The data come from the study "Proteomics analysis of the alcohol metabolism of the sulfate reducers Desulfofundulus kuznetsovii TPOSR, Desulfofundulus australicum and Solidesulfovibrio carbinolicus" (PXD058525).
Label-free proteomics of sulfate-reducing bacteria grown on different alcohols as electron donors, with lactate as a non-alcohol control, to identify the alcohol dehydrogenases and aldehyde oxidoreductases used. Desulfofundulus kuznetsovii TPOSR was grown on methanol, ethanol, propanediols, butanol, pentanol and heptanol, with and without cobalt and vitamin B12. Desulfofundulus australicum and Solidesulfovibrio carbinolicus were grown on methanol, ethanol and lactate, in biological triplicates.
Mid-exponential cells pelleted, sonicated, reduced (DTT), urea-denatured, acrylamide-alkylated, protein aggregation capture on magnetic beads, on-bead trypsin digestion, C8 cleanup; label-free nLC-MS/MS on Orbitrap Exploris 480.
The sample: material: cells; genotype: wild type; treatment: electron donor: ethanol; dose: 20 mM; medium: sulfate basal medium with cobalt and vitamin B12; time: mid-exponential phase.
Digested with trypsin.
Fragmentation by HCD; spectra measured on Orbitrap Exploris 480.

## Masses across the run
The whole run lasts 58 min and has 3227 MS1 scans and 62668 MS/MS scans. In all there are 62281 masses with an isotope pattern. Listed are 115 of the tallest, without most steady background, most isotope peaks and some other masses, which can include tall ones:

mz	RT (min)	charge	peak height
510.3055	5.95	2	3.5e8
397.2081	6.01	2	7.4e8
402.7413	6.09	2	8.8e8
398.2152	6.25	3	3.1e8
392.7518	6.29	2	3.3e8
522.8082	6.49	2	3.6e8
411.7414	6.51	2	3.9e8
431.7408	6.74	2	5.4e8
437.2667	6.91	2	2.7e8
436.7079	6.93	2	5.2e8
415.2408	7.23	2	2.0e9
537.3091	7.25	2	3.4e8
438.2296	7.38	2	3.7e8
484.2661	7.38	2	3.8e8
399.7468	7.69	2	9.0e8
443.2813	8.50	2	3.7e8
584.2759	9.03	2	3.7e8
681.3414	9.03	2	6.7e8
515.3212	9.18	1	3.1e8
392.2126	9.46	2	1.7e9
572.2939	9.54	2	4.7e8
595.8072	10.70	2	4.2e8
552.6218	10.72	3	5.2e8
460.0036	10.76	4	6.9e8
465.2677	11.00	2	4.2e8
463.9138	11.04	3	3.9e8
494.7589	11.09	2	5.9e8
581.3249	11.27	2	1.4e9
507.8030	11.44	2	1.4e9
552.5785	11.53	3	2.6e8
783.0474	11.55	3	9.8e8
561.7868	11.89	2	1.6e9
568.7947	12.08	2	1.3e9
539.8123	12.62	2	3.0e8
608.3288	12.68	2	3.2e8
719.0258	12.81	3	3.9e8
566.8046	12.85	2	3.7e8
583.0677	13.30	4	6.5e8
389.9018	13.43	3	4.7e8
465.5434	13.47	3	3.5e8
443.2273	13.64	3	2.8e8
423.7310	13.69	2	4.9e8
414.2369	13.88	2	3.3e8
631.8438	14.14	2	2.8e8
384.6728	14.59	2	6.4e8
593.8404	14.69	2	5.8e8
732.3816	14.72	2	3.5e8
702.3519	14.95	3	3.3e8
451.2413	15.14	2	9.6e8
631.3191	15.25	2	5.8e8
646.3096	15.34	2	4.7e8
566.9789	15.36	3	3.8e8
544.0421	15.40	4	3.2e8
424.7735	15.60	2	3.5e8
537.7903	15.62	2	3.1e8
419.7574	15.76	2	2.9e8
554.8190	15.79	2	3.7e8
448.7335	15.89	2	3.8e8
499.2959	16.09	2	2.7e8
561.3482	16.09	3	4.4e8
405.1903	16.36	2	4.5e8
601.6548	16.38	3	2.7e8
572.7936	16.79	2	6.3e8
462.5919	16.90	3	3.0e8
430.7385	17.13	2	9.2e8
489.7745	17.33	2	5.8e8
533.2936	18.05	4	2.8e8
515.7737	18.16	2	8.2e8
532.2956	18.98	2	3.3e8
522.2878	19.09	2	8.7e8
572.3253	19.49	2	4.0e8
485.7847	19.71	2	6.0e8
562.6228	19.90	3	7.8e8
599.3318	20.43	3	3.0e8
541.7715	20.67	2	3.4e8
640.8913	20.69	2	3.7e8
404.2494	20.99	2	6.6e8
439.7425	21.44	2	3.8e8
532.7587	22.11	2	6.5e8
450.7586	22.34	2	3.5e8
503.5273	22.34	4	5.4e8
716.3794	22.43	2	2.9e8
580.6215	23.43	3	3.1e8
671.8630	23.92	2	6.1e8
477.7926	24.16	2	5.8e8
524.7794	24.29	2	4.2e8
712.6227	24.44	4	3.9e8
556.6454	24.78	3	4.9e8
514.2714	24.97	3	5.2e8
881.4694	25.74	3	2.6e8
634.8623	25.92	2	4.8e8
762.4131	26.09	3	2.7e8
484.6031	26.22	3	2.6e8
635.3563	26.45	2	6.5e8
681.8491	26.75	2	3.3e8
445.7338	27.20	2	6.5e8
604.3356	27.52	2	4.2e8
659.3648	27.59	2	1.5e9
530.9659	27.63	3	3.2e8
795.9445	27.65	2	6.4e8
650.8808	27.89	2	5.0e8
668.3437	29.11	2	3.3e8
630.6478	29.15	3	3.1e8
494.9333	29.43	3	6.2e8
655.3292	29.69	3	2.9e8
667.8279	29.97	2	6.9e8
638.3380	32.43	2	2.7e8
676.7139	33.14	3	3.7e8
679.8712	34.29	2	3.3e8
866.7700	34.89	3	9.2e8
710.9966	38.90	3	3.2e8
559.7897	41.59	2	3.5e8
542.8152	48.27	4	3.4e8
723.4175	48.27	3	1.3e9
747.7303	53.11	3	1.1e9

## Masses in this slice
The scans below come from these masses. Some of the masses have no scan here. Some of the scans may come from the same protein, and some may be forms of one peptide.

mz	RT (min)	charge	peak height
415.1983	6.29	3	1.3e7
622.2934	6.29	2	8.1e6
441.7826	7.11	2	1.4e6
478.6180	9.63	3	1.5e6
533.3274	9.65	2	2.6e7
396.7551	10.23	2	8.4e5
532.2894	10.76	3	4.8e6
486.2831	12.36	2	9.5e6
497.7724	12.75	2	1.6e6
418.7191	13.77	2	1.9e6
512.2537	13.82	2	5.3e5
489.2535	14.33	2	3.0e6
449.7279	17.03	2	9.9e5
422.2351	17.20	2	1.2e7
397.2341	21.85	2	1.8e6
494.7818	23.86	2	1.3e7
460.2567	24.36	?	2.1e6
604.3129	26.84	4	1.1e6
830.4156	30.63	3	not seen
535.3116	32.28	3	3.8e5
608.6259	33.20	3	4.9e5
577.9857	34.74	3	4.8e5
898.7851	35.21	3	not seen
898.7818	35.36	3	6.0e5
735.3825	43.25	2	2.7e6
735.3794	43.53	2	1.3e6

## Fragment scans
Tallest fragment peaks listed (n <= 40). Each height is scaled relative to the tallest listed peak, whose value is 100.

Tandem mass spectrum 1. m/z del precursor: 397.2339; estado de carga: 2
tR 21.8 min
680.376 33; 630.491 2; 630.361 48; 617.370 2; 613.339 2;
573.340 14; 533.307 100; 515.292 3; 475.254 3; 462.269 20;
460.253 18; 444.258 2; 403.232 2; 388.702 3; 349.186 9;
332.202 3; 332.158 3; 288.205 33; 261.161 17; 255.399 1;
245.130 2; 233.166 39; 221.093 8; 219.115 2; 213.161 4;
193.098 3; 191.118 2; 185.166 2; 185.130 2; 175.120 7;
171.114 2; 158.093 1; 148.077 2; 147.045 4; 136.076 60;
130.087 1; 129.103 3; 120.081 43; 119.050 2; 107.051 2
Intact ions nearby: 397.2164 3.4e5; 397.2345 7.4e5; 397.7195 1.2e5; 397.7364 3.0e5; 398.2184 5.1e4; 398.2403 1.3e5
Top hit: LFALSSR (prob. 90%)
Source protein: Glutamate synthase (C3Y92_19820, A0A4P6HPY1, Solidesulfovibrio carbinolicus)
Peak labels: {"y5": 533.307, "imm. F": 120.081, "a2": 233.166, "y6": 680.376, "y4": 462.269, "b2": 261.161, "y3": 349.186, "y1": 175.120, "y3-NH3": 332.158, "y5-H2O": 515.292, "b3": 332.202, "int(AL)": 185.130, "int(FA-CO)": 191.118, "int(FA)": 219.115, "y4-H2O": 444.258, "y1-NH3": 158.093}

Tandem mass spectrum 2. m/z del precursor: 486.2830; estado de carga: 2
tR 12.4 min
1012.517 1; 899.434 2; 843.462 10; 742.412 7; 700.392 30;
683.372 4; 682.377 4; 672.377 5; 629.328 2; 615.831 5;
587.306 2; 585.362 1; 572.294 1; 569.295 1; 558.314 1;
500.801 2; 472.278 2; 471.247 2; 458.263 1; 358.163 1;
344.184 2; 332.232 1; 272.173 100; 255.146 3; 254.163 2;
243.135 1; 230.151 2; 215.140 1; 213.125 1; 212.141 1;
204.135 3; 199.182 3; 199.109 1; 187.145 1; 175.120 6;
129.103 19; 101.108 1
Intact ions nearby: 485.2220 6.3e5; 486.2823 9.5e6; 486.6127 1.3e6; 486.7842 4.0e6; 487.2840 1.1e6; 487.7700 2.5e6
Top hit: KTLELDPR (prob. 99%)
Source protein: Glutamate synthase (C3Y92_19820, A0A4P6HPY1, Solidesulfovibrio carbinolicus)
Peak labels: {"y2": 272.173, "b6": 700.392, "y7": 843.462, "y6": 742.412, "y1": 175.120, "b6-H2O": 682.377, "y2-NH3": 255.146, "y5": 629.328, "int(LELD)": 471.247, "b2": 230.151, "int(TLE)": 344.184, "y2-H2O": 254.163, "b4": 472.278, "b2-H2O": 212.141, "a1": 101.108, "int(TL)": 215.140, "int(LE)": 243.135, "b2-NH3": 213.125, "b5": 585.362, "int(ELD)": 358.163, "int(TL-CO)": 187.145}

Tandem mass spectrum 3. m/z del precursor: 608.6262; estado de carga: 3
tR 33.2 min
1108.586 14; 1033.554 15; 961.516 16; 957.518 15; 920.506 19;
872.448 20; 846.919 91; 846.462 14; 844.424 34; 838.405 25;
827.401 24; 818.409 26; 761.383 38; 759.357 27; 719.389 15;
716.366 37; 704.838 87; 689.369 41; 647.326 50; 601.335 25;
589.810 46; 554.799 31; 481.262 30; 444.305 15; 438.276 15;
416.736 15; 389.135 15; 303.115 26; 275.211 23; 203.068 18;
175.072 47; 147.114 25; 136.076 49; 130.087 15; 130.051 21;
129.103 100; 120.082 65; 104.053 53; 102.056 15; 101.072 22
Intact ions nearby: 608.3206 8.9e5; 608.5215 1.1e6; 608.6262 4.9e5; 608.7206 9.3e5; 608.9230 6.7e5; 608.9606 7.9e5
Top hit: MGNLDDASAGFWDRLR (prob. 90%)
Source protein: SGNH hydrolase-type esterase domain-containing protein (C3Y92_18760, A0A4P6HQT6, Solidesulfovibrio carbinolicus)
Peak labels: {"y15^2": 846.919, "y12^2": 704.838, "imm. F": 120.082, "imm. M": 104.053, "y11^2": 647.326, "y10^2": 589.810, "y13^2": 761.383, "y14^2": 818.409, "b3": 303.115, "y15-NH3^2": 838.405, "y3": 444.305, "int(DDAS)": 389.135}

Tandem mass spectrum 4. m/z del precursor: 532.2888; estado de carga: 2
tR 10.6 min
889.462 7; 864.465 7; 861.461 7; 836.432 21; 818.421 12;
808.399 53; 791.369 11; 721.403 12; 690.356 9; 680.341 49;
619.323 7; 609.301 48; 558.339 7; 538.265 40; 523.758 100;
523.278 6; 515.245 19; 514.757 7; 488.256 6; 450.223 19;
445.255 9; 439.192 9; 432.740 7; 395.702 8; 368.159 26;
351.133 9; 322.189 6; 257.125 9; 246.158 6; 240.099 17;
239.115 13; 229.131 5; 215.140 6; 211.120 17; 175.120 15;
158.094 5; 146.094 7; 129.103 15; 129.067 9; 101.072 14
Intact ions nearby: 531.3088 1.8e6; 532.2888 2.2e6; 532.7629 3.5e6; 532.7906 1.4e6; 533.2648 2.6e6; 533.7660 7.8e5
Top hit: ARDYLAQAR (prob. 99%)
Source protein: YkgJ family cysteine cluster protein (C3Y92_16405, A0A4P6HNA4, Solidesulfovibrio carbinolicus)
Peak labels: {"y7": 836.432, "b2-NH3": 211.120, "y1": 175.120, "imm. Q": 101.072, "y6": 721.403, "b7": 818.421, "b6": 690.356, "y4": 445.255, "b8": 889.462, "y5": 558.339, "b5": 619.323, "a8": 861.461, "y8-NH3^2": 488.256, "precursor-H2O^2": 523.278, "y2": 246.158, "y2-NH3": 229.131, "y1-NH3": 158.094}

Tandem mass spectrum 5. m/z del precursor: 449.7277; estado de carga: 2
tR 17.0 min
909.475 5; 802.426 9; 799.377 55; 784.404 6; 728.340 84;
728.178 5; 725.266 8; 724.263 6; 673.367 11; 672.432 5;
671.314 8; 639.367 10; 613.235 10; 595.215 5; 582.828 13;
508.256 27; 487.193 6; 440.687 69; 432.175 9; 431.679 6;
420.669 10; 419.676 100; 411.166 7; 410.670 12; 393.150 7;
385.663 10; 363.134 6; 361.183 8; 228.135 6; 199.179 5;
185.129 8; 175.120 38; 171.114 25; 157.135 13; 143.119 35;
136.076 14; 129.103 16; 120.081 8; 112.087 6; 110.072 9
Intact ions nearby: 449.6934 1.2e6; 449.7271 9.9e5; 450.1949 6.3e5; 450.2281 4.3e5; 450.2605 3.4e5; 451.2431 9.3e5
Top hit: VAGYFGER (prob. 99%)
Source protein: SGNH hydrolase-type esterase domain-containing protein (C3Y92_18760, A0A4P6HQT6, Solidesulfovibrio carbinolicus)
Peak labels: {"y6": 728.340, "y7": 799.377, "y1": 175.120, "a2": 143.119, "y4": 508.256, "b2": 171.114, "imm. Y": 136.076, "y5": 671.314, "imm. F": 120.081, "y3": 361.183, "b3": 228.135, "imm. R-NH3": 112.087}

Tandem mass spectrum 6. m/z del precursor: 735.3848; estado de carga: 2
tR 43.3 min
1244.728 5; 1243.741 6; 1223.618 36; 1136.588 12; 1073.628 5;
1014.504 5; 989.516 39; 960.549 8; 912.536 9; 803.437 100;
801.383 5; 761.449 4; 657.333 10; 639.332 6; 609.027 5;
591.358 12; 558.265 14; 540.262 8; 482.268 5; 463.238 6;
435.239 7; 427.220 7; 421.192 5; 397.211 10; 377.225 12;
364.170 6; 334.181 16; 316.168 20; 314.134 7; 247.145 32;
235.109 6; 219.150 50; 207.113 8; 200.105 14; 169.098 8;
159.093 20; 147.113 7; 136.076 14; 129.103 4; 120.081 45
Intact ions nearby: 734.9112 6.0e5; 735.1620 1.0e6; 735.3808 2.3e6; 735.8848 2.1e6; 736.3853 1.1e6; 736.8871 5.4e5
Top hit: VFSFWPDTIMVK (prob. 99%)
Source protein: Glutamate synthase (C3Y92_19820, A0A4P6HPY1, Solidesulfovibrio carbinolicus)
Peak labels: {"y7": 803.437, "a2": 219.150, "imm. F": 120.081, "y8": 989.516, "y10": 1223.618, "b2": 247.145, "b3-H2O": 316.168, "imm. W": 159.093, "b3": 334.181, "int(PDTIM)": 558.265, "y9": 1136.588, "y3": 377.225, "y5": 591.358, "int(PDTIMV)": 657.333, "int(FS-CO)": 207.113, "y1": 147.113, "int(PDT)": 314.134, "int(PDTI)": 427.220, "int(FS)": 235.109, "b4-H2O": 463.238, "int(SFW)": 421.192, "y1-H2O": 129.103}
Likely also present: AQLPEGPASYVPALDLAGLIAQGHIHGLK (4+, m/z 734.91): b2 200.105, y7 761.449, y9 960.549, y10 1073.628, y12 1243.741

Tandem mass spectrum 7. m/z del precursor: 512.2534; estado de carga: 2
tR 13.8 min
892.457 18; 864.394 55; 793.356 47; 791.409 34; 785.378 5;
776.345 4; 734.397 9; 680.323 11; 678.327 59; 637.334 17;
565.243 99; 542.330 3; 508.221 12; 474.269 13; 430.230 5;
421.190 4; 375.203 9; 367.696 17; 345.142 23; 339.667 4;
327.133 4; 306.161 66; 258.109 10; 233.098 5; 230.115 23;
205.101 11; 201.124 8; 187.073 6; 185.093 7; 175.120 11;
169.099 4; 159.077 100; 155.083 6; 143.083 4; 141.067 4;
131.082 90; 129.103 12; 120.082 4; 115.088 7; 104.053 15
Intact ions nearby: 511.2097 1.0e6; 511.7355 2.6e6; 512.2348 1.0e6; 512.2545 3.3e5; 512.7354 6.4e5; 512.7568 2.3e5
Top hit: MTGPYVARE (prob. 99%)
Source protein: Fumarate hydratase class II (fumC, A0A4P6HMF4, Solidesulfovibrio carbinolicus)
Peak labels: {"y7": 791.409, "y8": 892.457, "y6^2": 367.696, "y5": 637.334, "imm. M": 104.053, "y4": 474.269, "a2": 205.101, "y3": 375.203, "b2": 233.098}
Likely also present: SAADLGSDMR (2+, m/z 511.74): b2 159.077, y1 175.120, b3 230.115, y2 306.161, b4 345.142, y3 421.190, y4 508.221, y5 565.243, y6 678.327, y7 793.356, y8 864.394

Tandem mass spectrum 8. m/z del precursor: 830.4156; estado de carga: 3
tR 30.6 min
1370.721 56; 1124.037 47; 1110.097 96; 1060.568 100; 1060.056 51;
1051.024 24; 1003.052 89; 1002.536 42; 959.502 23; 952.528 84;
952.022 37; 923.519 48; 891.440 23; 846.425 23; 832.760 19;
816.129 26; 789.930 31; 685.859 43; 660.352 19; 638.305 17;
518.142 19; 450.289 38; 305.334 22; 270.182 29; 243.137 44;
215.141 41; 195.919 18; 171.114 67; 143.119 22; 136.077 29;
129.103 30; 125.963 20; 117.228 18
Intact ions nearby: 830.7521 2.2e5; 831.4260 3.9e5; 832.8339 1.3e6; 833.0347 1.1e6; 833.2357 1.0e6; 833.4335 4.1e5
Top hit: IESDSMGDIAVPADKLWGAQTQR at M+1 (prob. 60%); something unlisted (prob. 40%)
Source protein: Fumarate hydratase class II (fumC, A0A4P6HMF4, Solidesulfovibrio carbinolicus), if the peptide is right
Peak labels: {"y12": 1370.721, "b2": 243.137, "y12^2": 685.859, "a2": 215.141, "y7": 846.425, "y8": 959.502, "y6": 660.352}

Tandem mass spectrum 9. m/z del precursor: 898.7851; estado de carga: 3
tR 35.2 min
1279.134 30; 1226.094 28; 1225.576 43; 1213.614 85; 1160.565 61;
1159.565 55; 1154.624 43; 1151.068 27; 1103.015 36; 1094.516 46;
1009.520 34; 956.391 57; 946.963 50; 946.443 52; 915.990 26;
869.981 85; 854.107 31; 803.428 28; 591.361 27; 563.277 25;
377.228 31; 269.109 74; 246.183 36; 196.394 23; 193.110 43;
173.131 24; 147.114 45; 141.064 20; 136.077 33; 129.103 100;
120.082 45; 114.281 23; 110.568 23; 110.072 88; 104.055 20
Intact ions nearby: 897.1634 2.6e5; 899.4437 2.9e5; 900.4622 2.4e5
Relative to scan 6, the neutral mass is about 1224.58 Da heavier. Recurring here: scan 6's y1, y3, y5 and y7.
Top hit: HMGEEKEDIRVFSFWPDTIMVK (prob. 90%)
Source protein: Glutamate synthase (C3Y92_19820, A0A4P6HPY1, Solidesulfovibrio carbinolicus)
Peak labels: {"y1-H2O": 129.103, "imm. H": 110.072, "y14^2": 869.981, "y20^2": 1213.614, "b2": 269.109, "b8": 956.391, "b19^2": 1159.565, "b15^2": 946.443, "b18-NH3^2": 1094.516, "y1": 147.114, "imm. F": 120.082, "b10": 1225.576, "y2": 246.183, "b18^2": 1103.015, "y3": 377.228, "y21^2": 1279.134, "y7": 803.428, "y5": 591.361, "b19-NH3^2": 1151.068, "imm. M": 104.055}

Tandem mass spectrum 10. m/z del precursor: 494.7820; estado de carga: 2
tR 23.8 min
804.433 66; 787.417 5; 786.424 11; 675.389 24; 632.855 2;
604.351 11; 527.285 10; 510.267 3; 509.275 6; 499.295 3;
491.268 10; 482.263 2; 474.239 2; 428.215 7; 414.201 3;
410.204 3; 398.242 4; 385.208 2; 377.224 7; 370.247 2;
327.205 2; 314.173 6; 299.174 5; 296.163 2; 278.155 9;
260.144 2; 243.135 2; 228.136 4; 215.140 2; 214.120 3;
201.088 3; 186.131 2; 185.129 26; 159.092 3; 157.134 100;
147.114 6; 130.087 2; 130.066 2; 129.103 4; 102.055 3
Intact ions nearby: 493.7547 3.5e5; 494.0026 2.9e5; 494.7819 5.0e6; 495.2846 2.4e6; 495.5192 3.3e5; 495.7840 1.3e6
Top hit: AIEALNVMK (prob. 99%)
Source protein: Glutamate synthase (C3Y92_19820, A0A4P6HPY1, Solidesulfovibrio carbinolicus)
Peak labels: {"a2": 157.134, "y7": 804.433, "b2": 185.129, "y6": 675.389, "y5": 604.351, "y7-H2O": 786.424, "y4": 491.268, "y2": 278.155, "int(EALN)": 428.215, "y3": 377.224, "b3": 314.173, "y1": 147.114, "int(ALN)": 299.174, "y1-H2O": 129.103, "int(ALNV)": 398.242, "int(LN)": 228.136, "imm. E": 102.055, "int(NV)": 214.120, "int(EA)": 201.088, "int(IE-CO)": 215.140, "int(LNV)": 327.205, "b3-H2O": 296.163, "b4": 385.208, "y1-NH3": 130.087, "int(IE)": 243.135, "y4-NH3": 474.239, "y2-H2O": 260.144, "b2 M+1": 186.131}

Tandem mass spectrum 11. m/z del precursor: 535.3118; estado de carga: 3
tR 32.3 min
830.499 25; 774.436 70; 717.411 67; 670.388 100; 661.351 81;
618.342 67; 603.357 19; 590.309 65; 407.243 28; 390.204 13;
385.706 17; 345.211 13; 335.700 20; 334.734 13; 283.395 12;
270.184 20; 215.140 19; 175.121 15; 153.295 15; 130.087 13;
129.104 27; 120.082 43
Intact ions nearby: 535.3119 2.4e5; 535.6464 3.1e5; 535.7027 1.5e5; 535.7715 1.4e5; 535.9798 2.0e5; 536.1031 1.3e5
Top hit: LHGVPNVLLAGMNIR (prob. 99%)
Source protein: YkgJ family cysteine cluster protein (C3Y92_16405, A0A4P6HNA4, Solidesulfovibrio carbinolicus)
Peak labels: {"y6": 661.351, "y7": 774.436, "b7": 717.411, "b6": 618.342, "y5": 590.309, "b4": 407.243, "b8": 830.499, "y1": 175.121}

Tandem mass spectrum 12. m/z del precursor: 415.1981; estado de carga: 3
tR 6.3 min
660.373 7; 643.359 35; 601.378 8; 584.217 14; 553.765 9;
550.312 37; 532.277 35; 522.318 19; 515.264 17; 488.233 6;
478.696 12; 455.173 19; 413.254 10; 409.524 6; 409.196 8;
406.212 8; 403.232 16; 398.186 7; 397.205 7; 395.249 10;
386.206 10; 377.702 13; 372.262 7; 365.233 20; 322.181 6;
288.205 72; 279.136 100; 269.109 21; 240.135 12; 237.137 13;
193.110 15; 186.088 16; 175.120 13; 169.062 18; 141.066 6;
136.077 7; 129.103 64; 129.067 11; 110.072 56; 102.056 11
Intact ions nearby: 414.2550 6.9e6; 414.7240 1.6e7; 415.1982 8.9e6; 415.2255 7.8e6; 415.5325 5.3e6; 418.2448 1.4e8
Top hit: HMGEEKEDIR (prob. 99%)
Source protein: Glutamate synthase (C3Y92_19820, A0A4P6HPY1, Solidesulfovibrio carbinolicus)
Peak labels: {"y2": 288.205, "imm. H": 110.072, "y4": 532.277, "b2": 269.109, "b4": 455.173, "y3": 403.232, "b5": 584.217, "y1": 175.120, "b8^2": 478.696, "imm. E": 102.056, "y3-NH3": 386.206, "y9^2": 553.765, "precursor-H2O^3": 409.196, "y5": 660.373, "precursor-NH3^3": 409.524}

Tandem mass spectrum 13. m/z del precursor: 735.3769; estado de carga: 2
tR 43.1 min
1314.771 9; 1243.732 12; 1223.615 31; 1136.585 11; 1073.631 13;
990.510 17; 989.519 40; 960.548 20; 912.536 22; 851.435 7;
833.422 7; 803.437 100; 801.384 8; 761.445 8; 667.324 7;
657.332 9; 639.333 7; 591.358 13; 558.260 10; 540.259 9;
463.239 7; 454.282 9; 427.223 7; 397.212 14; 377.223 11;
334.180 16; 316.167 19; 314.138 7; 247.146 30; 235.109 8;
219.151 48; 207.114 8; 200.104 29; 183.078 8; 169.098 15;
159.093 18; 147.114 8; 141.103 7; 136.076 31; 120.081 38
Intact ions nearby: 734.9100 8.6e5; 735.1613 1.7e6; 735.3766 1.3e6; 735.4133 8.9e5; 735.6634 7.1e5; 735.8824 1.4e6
Same precursor as scan 6 and at about the same time. Shared peaks include that scan's b3, y1, y3, y5, y7, y8, y9 and y10.
Top hit: VFSFWPDTIMVK (prob. 90%)
Source protein: Glutamate synthase (C3Y92_19820, A0A4P6HPY1, Solidesulfovibrio carbinolicus)
Peak labels: {"y7": 803.437, "a2": 219.151, "y8": 989.519, "imm. F": 120.081, "y10": 1223.615, "b2": 247.146, "b3-H2O": 316.167, "imm. W": 159.093, "b3": 334.180, "y5": 591.358, "y3": 377.223, "y9": 1136.585, "int(PDTIM)": 558.260, "int(PDTIMV)": 657.332, "y1": 147.114, "int(FS)": 235.109, "int(FS-CO)": 207.114, "b5": 667.324, "a5": 639.333, "int(PDTI)": 427.223, "int(PDT)": 314.138, "b4-H2O": 463.239}
Likely also present: AQLPEGPASYVPALDLAGLIAQGHIHGLK (4+, m/z 734.91): b2 200.104, y4 454.282, y7 761.445, b9 851.435, y9 960.548, y10 1073.631, y12 1243.732, y13 1314.771

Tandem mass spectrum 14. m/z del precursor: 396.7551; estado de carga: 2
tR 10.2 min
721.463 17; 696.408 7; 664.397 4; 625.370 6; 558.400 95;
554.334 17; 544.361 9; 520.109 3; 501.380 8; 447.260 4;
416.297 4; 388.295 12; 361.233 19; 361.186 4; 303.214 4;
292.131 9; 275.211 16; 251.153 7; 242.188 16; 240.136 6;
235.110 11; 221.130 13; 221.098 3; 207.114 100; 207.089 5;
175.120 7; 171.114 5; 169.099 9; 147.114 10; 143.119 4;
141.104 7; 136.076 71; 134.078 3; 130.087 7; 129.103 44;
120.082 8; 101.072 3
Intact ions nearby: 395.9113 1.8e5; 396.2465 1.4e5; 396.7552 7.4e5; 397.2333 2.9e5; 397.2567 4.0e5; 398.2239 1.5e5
Top hit: AYGILKK (prob. 99%)
Source protein: Fumarate hydratase class II (fumC, A0A4P6HMF4, Solidesulfovibrio carbinolicus)
Peak labels: {"a2": 207.114, "y5": 558.400, "imm. Y": 136.076, "y1-H2O": 129.103, "y6^2": 361.233, "y6": 721.463, "int(LK)": 242.188, "y2": 275.211, "y3": 388.295, "b2": 235.110, "y1": 147.114, "b3": 292.131, "y4": 501.380, "y1-NH3": 130.087, "int(GI)": 171.114, "int(GI-CO)": 143.119}

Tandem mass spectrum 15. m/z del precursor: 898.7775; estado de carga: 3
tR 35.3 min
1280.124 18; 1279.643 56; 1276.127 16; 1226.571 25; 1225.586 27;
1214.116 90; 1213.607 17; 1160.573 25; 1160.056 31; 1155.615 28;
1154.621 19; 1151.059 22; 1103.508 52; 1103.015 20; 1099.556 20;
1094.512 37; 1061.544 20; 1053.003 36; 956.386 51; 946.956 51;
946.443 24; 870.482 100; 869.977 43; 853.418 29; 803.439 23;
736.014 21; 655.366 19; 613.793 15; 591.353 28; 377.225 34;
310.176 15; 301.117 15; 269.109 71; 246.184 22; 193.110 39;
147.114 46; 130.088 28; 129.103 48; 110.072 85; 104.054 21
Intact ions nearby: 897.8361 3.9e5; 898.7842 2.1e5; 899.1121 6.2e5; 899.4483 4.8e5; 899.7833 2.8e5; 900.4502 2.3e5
The same precursor as scan 9 and at about the same time. Shared peaks include scan 9's b18^2, y1, y2, y3, y5, y7, y14^2 and y20^2.
Top hit: HMGEEKEDIRVFSFWPDTIMVK (prob. 90%)
Source protein: Glutamate synthase (C3Y92_19820, A0A4P6HPY1, Solidesulfovibrio carbinolicus)
Peak labels: {"imm. H": 110.072, "b2": 269.109, "b18^2 M+1": 1103.508, "b8": 956.386, "y1-H2O": 129.103, "y1": 147.114, "y14^2": 869.977, "b18-NH3^2": 1094.512, "y3": 377.225, "b14^2": 853.418, "y5": 591.353, "y1-NH3": 130.088, "b10": 1225.586, "b15^2": 946.443, "y7": 803.439, "b19-NH3^2": 1151.059, "y2": 246.184, "imm. M": 104.054, "b18^2": 1103.015, "y20^2": 1213.607}

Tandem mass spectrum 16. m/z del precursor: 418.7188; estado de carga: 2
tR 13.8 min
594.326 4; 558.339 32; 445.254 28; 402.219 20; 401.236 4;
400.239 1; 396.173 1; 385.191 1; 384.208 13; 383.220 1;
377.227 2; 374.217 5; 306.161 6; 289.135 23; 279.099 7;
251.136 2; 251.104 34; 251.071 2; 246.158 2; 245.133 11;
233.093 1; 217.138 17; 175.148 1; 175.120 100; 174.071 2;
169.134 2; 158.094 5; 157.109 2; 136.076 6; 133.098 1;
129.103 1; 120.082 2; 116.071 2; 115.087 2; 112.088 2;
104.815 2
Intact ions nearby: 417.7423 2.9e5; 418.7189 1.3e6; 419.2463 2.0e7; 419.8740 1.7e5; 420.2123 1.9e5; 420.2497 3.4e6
Compared with scan 4, this peptide measures about 227.14 Da lighter. Shared peaks include that scan's y1, y2, y4 and y5.
Top hit: DYLAQAR (prob. 99%)
Source protein: YkgJ family cysteine cluster protein (C3Y92_16405, A0A4P6HNA4, Solidesulfovibrio carbinolicus)
Peak labels: {"y1": 175.120, "a2": 251.104, "y5": 558.339, "y4": 445.254, "b2": 279.099, "imm. Y": 136.076, "y1-NH3": 158.094, "y3": 374.217, "imm. R-NH3": 112.088, "y2": 246.158, "y1-H2O": 157.109}

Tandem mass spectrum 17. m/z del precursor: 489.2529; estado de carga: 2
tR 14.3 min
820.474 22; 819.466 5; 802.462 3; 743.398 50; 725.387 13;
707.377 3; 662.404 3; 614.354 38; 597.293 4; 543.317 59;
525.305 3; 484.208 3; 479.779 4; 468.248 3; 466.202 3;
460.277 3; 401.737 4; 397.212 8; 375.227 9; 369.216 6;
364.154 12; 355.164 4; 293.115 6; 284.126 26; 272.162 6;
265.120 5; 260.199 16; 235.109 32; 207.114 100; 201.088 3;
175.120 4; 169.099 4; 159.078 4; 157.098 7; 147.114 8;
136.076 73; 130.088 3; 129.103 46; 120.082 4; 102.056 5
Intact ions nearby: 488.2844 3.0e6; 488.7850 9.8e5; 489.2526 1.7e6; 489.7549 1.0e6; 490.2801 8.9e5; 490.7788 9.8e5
Top hit: AYEAPADLK (prob. 99%)
Source protein: Glutamate synthase (C3Y92_19820, A0A4P6HPY1, Solidesulfovibrio carbinolicus)
Peak labels: {"a2": 207.114, "imm. Y": 136.076, "y5": 543.317, "y7": 743.398, "y1-H2O": 129.103, "y6": 614.354, "b2": 235.109, "int(PAD)": 284.126, "y2": 260.199, "y7-H2O": 725.387, "b3": 364.154, "y3": 375.227, "y1": 147.114, "int(PADL)": 397.212, "y5^2": 272.162, "int(YE)": 293.115, "int(YE-CO)": 265.120, "imm. E": 102.056, "int(APAD)": 355.164, "int(AP)": 169.099, "y1-NH3": 130.088, "y5-H2O": 525.305, "int(EA)": 201.088}

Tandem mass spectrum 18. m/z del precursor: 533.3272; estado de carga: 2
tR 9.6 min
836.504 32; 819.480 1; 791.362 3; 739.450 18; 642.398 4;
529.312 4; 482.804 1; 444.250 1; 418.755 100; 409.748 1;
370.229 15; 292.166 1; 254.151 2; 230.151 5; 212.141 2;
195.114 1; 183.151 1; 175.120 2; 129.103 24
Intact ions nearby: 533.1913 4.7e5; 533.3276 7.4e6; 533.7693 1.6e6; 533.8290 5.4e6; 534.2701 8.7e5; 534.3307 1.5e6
Top hit: TKPPLGTPVR (prob. 99%)
Source protein: Glutamate synthase (C3Y92_19820, A0A4P6HPY1, Solidesulfovibrio carbinolicus)
Peak labels: {"y8^2": 418.755, "y8": 836.504, "y7": 739.450, "y7^2": 370.229, "b2": 230.151, "y6": 642.398, "y5": 529.312, "b2-H2O": 212.141, "y1": 175.120, "y8-H2O^2": 409.748, "y9^2": 482.804, "int(PP)": 195.114, "y8-NH3": 819.480}

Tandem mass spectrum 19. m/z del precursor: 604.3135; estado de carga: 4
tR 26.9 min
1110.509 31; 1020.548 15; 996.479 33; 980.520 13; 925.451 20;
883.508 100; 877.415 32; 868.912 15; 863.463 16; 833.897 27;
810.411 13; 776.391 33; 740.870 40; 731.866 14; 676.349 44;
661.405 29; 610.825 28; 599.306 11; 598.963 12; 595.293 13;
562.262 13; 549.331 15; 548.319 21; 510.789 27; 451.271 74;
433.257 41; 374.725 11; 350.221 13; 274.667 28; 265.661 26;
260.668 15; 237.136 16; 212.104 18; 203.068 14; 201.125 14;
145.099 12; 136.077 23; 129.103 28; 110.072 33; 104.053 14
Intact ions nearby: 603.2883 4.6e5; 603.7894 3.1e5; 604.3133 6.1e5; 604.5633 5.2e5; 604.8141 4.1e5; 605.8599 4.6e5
Top hit: HVITPLSDAEMAEHPDQALLAR (prob. 99%)
Source protein: Glutamate synthase (C3Y92_19820, A0A4P6HPY1, Solidesulfovibrio carbinolicus)
Peak labels: {"y8": 883.508, "b4": 451.271, "y12^2": 676.349, "b4-H2O": 433.257, "y13^2": 740.870, "imm. H": 110.072, "y14^2": 776.391, "y16^2": 877.415, "b6": 661.405, "y11^2": 610.825, "b5^2": 274.667, "y9^2": 510.789, "y15^2": 833.897, "b5-H2O^2": 265.661, "b5": 548.319, "y17-NH3^2": 925.451, "b2": 237.136, "b8": 863.463, "y16-NH3^2": 868.912, "y9": 1020.548, "imm. M": 104.053, "y13-H2O^2": 731.866, "int(LS)": 201.125, "int(SD)": 203.068, "b3": 350.221, "b7^2": 374.725}

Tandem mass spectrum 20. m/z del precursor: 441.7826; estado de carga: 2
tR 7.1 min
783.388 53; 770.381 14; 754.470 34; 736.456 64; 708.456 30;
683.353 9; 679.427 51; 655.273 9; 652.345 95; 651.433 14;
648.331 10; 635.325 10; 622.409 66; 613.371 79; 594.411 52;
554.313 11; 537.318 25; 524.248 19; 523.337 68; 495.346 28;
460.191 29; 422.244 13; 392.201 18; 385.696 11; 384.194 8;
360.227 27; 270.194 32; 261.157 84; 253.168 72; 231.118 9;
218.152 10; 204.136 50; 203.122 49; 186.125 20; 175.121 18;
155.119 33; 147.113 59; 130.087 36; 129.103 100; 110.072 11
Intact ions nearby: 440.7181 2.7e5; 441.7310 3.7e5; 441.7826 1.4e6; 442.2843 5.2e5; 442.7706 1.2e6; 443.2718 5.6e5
Top hit: LRPGVVGGK (prob. 99%)
Source protein: Glutamate synthase (C3Y92_19820, A0A4P6HPY1, Solidesulfovibrio carbinolicus)
Peak labels: {"y1-H2O": 129.103, "y3": 261.157, "y7": 613.371, "b2-NH3": 253.168, "b5": 523.337, "b6": 622.409, "b8": 736.456, "y1": 147.113, "a6": 594.411, "b7": 679.427, "y2": 204.136, "y1-NH3": 130.087, "b2": 270.194, "a8": 708.456, "a5": 495.346, "y4": 360.227, "y2-H2O": 186.125, "a7": 651.433}

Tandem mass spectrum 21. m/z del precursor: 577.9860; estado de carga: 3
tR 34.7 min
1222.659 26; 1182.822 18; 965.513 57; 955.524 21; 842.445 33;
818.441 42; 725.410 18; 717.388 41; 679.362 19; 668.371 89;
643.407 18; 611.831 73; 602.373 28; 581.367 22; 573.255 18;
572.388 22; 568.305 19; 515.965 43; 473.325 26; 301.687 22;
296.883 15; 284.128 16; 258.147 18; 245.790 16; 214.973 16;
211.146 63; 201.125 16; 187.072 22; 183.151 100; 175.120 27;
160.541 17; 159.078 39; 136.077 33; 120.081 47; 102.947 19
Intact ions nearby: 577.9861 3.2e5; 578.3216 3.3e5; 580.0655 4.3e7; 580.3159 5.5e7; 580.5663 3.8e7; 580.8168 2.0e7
Top hit: DAPILSGIFTDEGLKR (prob. 99%)
Source protein: Glutamate synthase (C3Y92_19820, A0A4P6HPY1, Solidesulfovibrio carbinolicus)
Peak labels: {"int(PI-CO)": 183.151, "y12^2": 668.371, "y11^2": 611.831, "int(PI)": 211.146, "y8": 965.513, "imm. F": 120.081, "y14^3": 515.965, "y7": 818.441, "y6": 717.388, "a2": 159.078, "y5": 602.373, "y1": 175.120, "y4": 473.325, "y11": 1222.659, "int(PILSGI)": 581.367, "b2": 187.072, "y5^2": 301.687, "y10^2": 568.305, "int(LSG)": 258.147, "int(LS)": 201.125, "b3": 284.128}

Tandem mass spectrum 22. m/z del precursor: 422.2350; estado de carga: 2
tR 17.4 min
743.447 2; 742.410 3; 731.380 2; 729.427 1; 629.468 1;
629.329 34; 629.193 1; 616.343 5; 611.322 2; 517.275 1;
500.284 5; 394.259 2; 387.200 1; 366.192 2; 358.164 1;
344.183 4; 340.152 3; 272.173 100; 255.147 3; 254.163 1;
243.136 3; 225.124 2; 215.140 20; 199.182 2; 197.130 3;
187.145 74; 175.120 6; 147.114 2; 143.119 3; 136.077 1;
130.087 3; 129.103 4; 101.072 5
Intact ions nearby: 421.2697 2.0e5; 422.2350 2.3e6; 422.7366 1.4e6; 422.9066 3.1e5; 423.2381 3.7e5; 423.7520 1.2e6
Against scan 2, this peptide measures about 128.10 Da lighter. Shared peaks include that scan's y1, y2, y5 and y6. Moved by the same mass: scan 2's b4 to 344.183 (b3 here).
Top hit: TLELDPR (prob. 99%)
Source protein: Glutamate synthase (C3Y92_19820, A0A4P6HPY1, Solidesulfovibrio carbinolicus)
Peak labels: {"y2": 272.173, "a2": 187.145, "y5": 629.329, "b2": 215.140, "y1": 175.120, "y4": 500.284, "b3": 344.183, "y2-NH3": 255.147, "int(LE)": 243.136, "int(ELD-H2O)": 340.152, "b2-H2O": 197.130, "y6": 742.410, "y5-H2O": 611.322, "int(LE-H2O)": 225.124, "int(ELD)": 358.164, "y3": 387.200, "y2-H2O": 254.163}

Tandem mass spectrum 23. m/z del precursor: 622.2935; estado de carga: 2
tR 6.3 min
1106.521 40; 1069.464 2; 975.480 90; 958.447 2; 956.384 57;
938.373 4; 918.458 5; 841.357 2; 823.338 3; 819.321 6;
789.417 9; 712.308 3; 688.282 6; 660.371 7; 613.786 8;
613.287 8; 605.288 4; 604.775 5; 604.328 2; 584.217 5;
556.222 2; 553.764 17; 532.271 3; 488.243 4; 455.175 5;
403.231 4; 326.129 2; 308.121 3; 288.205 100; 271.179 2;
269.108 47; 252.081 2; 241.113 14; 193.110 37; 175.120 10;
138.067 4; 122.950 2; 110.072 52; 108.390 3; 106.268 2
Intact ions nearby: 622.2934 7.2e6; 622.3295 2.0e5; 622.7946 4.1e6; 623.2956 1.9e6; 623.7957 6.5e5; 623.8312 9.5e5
The same neutral mass as scan 12, at another charge and at about the same time. The peaks in common include scan 12's b4, b5, y1, y2, y3, y4, y5 and y9^2.
Top hit: HMGEEKEDIR (prob. 99%)
Source protein: Glutamate synthase (C3Y92_19820, A0A4P6HPY1, Solidesulfovibrio carbinolicus)
Peak labels: {"y2": 288.205, "y8": 975.480, "b8": 956.384, "imm. H": 110.072, "b2": 269.108, "y9": 1106.521, "y9^2": 553.764, "a2": 241.113, "y1": 175.120, "y6": 789.417, "precursor-NH3^2": 613.786, "precursor-H2O^2": 613.287, "y5": 660.371, "y7": 918.458, "b4": 455.175, "b5": 584.217, "b8-H2O": 938.373, "y8^2": 488.243, "y3": 403.231, "b6": 712.308, "b7-H2O": 823.338, "b3-H2O": 308.121, "y4": 532.271, "y8-NH3": 958.447, "y2-NH3": 271.179, "a5": 556.222, "b9": 1069.464, "b3": 326.129, "b7": 841.357}

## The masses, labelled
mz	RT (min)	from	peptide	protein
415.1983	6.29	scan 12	HMGEEKEDIR	Glutamate synthase (A0A4P6HPY1)
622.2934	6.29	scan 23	HMGEEKEDIR	Glutamate synthase (A0A4P6HPY1)
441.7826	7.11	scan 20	LRPGVVGGK	Glutamate synthase (A0A4P6HPY1)
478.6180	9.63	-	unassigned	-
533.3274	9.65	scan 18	TKPPLGTPVR	Glutamate synthase (A0A4P6HPY1)
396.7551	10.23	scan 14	AYGILKK	fumC
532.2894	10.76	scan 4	ARDYLAQAR	YkgJ family cysteine cluster protein (A0A4P6HNA4)
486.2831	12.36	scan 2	KTLELDPR	Glutamate synthase (A0A4P6HPY1)
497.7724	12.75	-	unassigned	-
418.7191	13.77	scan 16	DYLAQAR	YkgJ family cysteine cluster protein (A0A4P6HNA4)
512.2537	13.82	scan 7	MTGPYVARE	fumC
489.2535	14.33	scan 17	AYEAPADLK	Glutamate synthase (A0A4P6HPY1)
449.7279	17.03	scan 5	VAGYFGER	SGNH hydrolase-type esterase domain-containing protein (A0A4P6HQT6)
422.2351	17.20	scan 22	TLELDPR	Glutamate synthase (A0A4P6HPY1)
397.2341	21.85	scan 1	LFALSSR	Glutamate synthase (A0A4P6HPY1)
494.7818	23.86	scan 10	AIEALNVMK	Glutamate synthase (A0A4P6HPY1)
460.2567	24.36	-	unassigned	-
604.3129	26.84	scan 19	HVITPLSDAEMAEHPDQALLAR	Glutamate synthase (A0A4P6HPY1)
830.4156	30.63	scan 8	IESDSMGDIAVPADKLWGAQTQR at M+1 (uncertain)	fumC, if the peptide is right
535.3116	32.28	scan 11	LHGVPNVLLAGMNIR	YkgJ family cysteine cluster protein (A0A4P6HNA4)
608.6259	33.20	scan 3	MGNLDDASAGFWDRLR	SGNH hydrolase-type esterase domain-containing protein (A0A4P6HQT6)
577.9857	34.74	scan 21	DAPILSGIFTDEGLKR	Glutamate synthase (A0A4P6HPY1)
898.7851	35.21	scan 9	HMGEEKEDIRVFSFWPDTIMVK	Glutamate synthase (A0A4P6HPY1)
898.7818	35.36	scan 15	HMGEEKEDIRVFSFWPDTIMVK	Glutamate synthase (A0A4P6HPY1)
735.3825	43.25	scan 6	VFSFWPDTIMVK	Glutamate synthase (A0A4P6HPY1)
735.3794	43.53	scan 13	VFSFWPDTIMVK	Glutamate synthase (A0A4P6HPY1)

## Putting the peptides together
- Scans 1, 2, 6, 9, 10, 12, 13, 15, 17, 18, 19, 20, 21, 22 and 23: 12 peptides of Glutamate synthase (C3Y92_19820, A0A4P6HPY1, Solidesulfovibrio carbinolicus). These scans cover residues 4-10, 18-26, 50-65, 79-96, 103-111, 131-152, 257-278 and 312-320 of its 376 residues.
- Scans 3 and 5: 2 peptides of SGNH hydrolase-type esterase domain-containing protein (C3Y92_18760, A0A4P6HQT6, Solidesulfovibrio carbinolicus). These scans cover residues 215-230 and 281-288 of its 338 residues.
- Scans 4, 11 and 16: 3 peptides of YkgJ family cysteine cluster protein (C3Y92_16405, A0A4P6HNA4, Solidesulfovibrio carbinolicus). These scans cover residues 81-89 and 122-136 of its 202 residues.
- Scans 7 and 14: 2 peptides of Fumarate hydratase class II (fumC, A0A4P6HMF4, Solidesulfovibrio carbinolicus). These scans cover residues 46-52 and 458-466 of its 466 residues. Scan 8 may belong here too.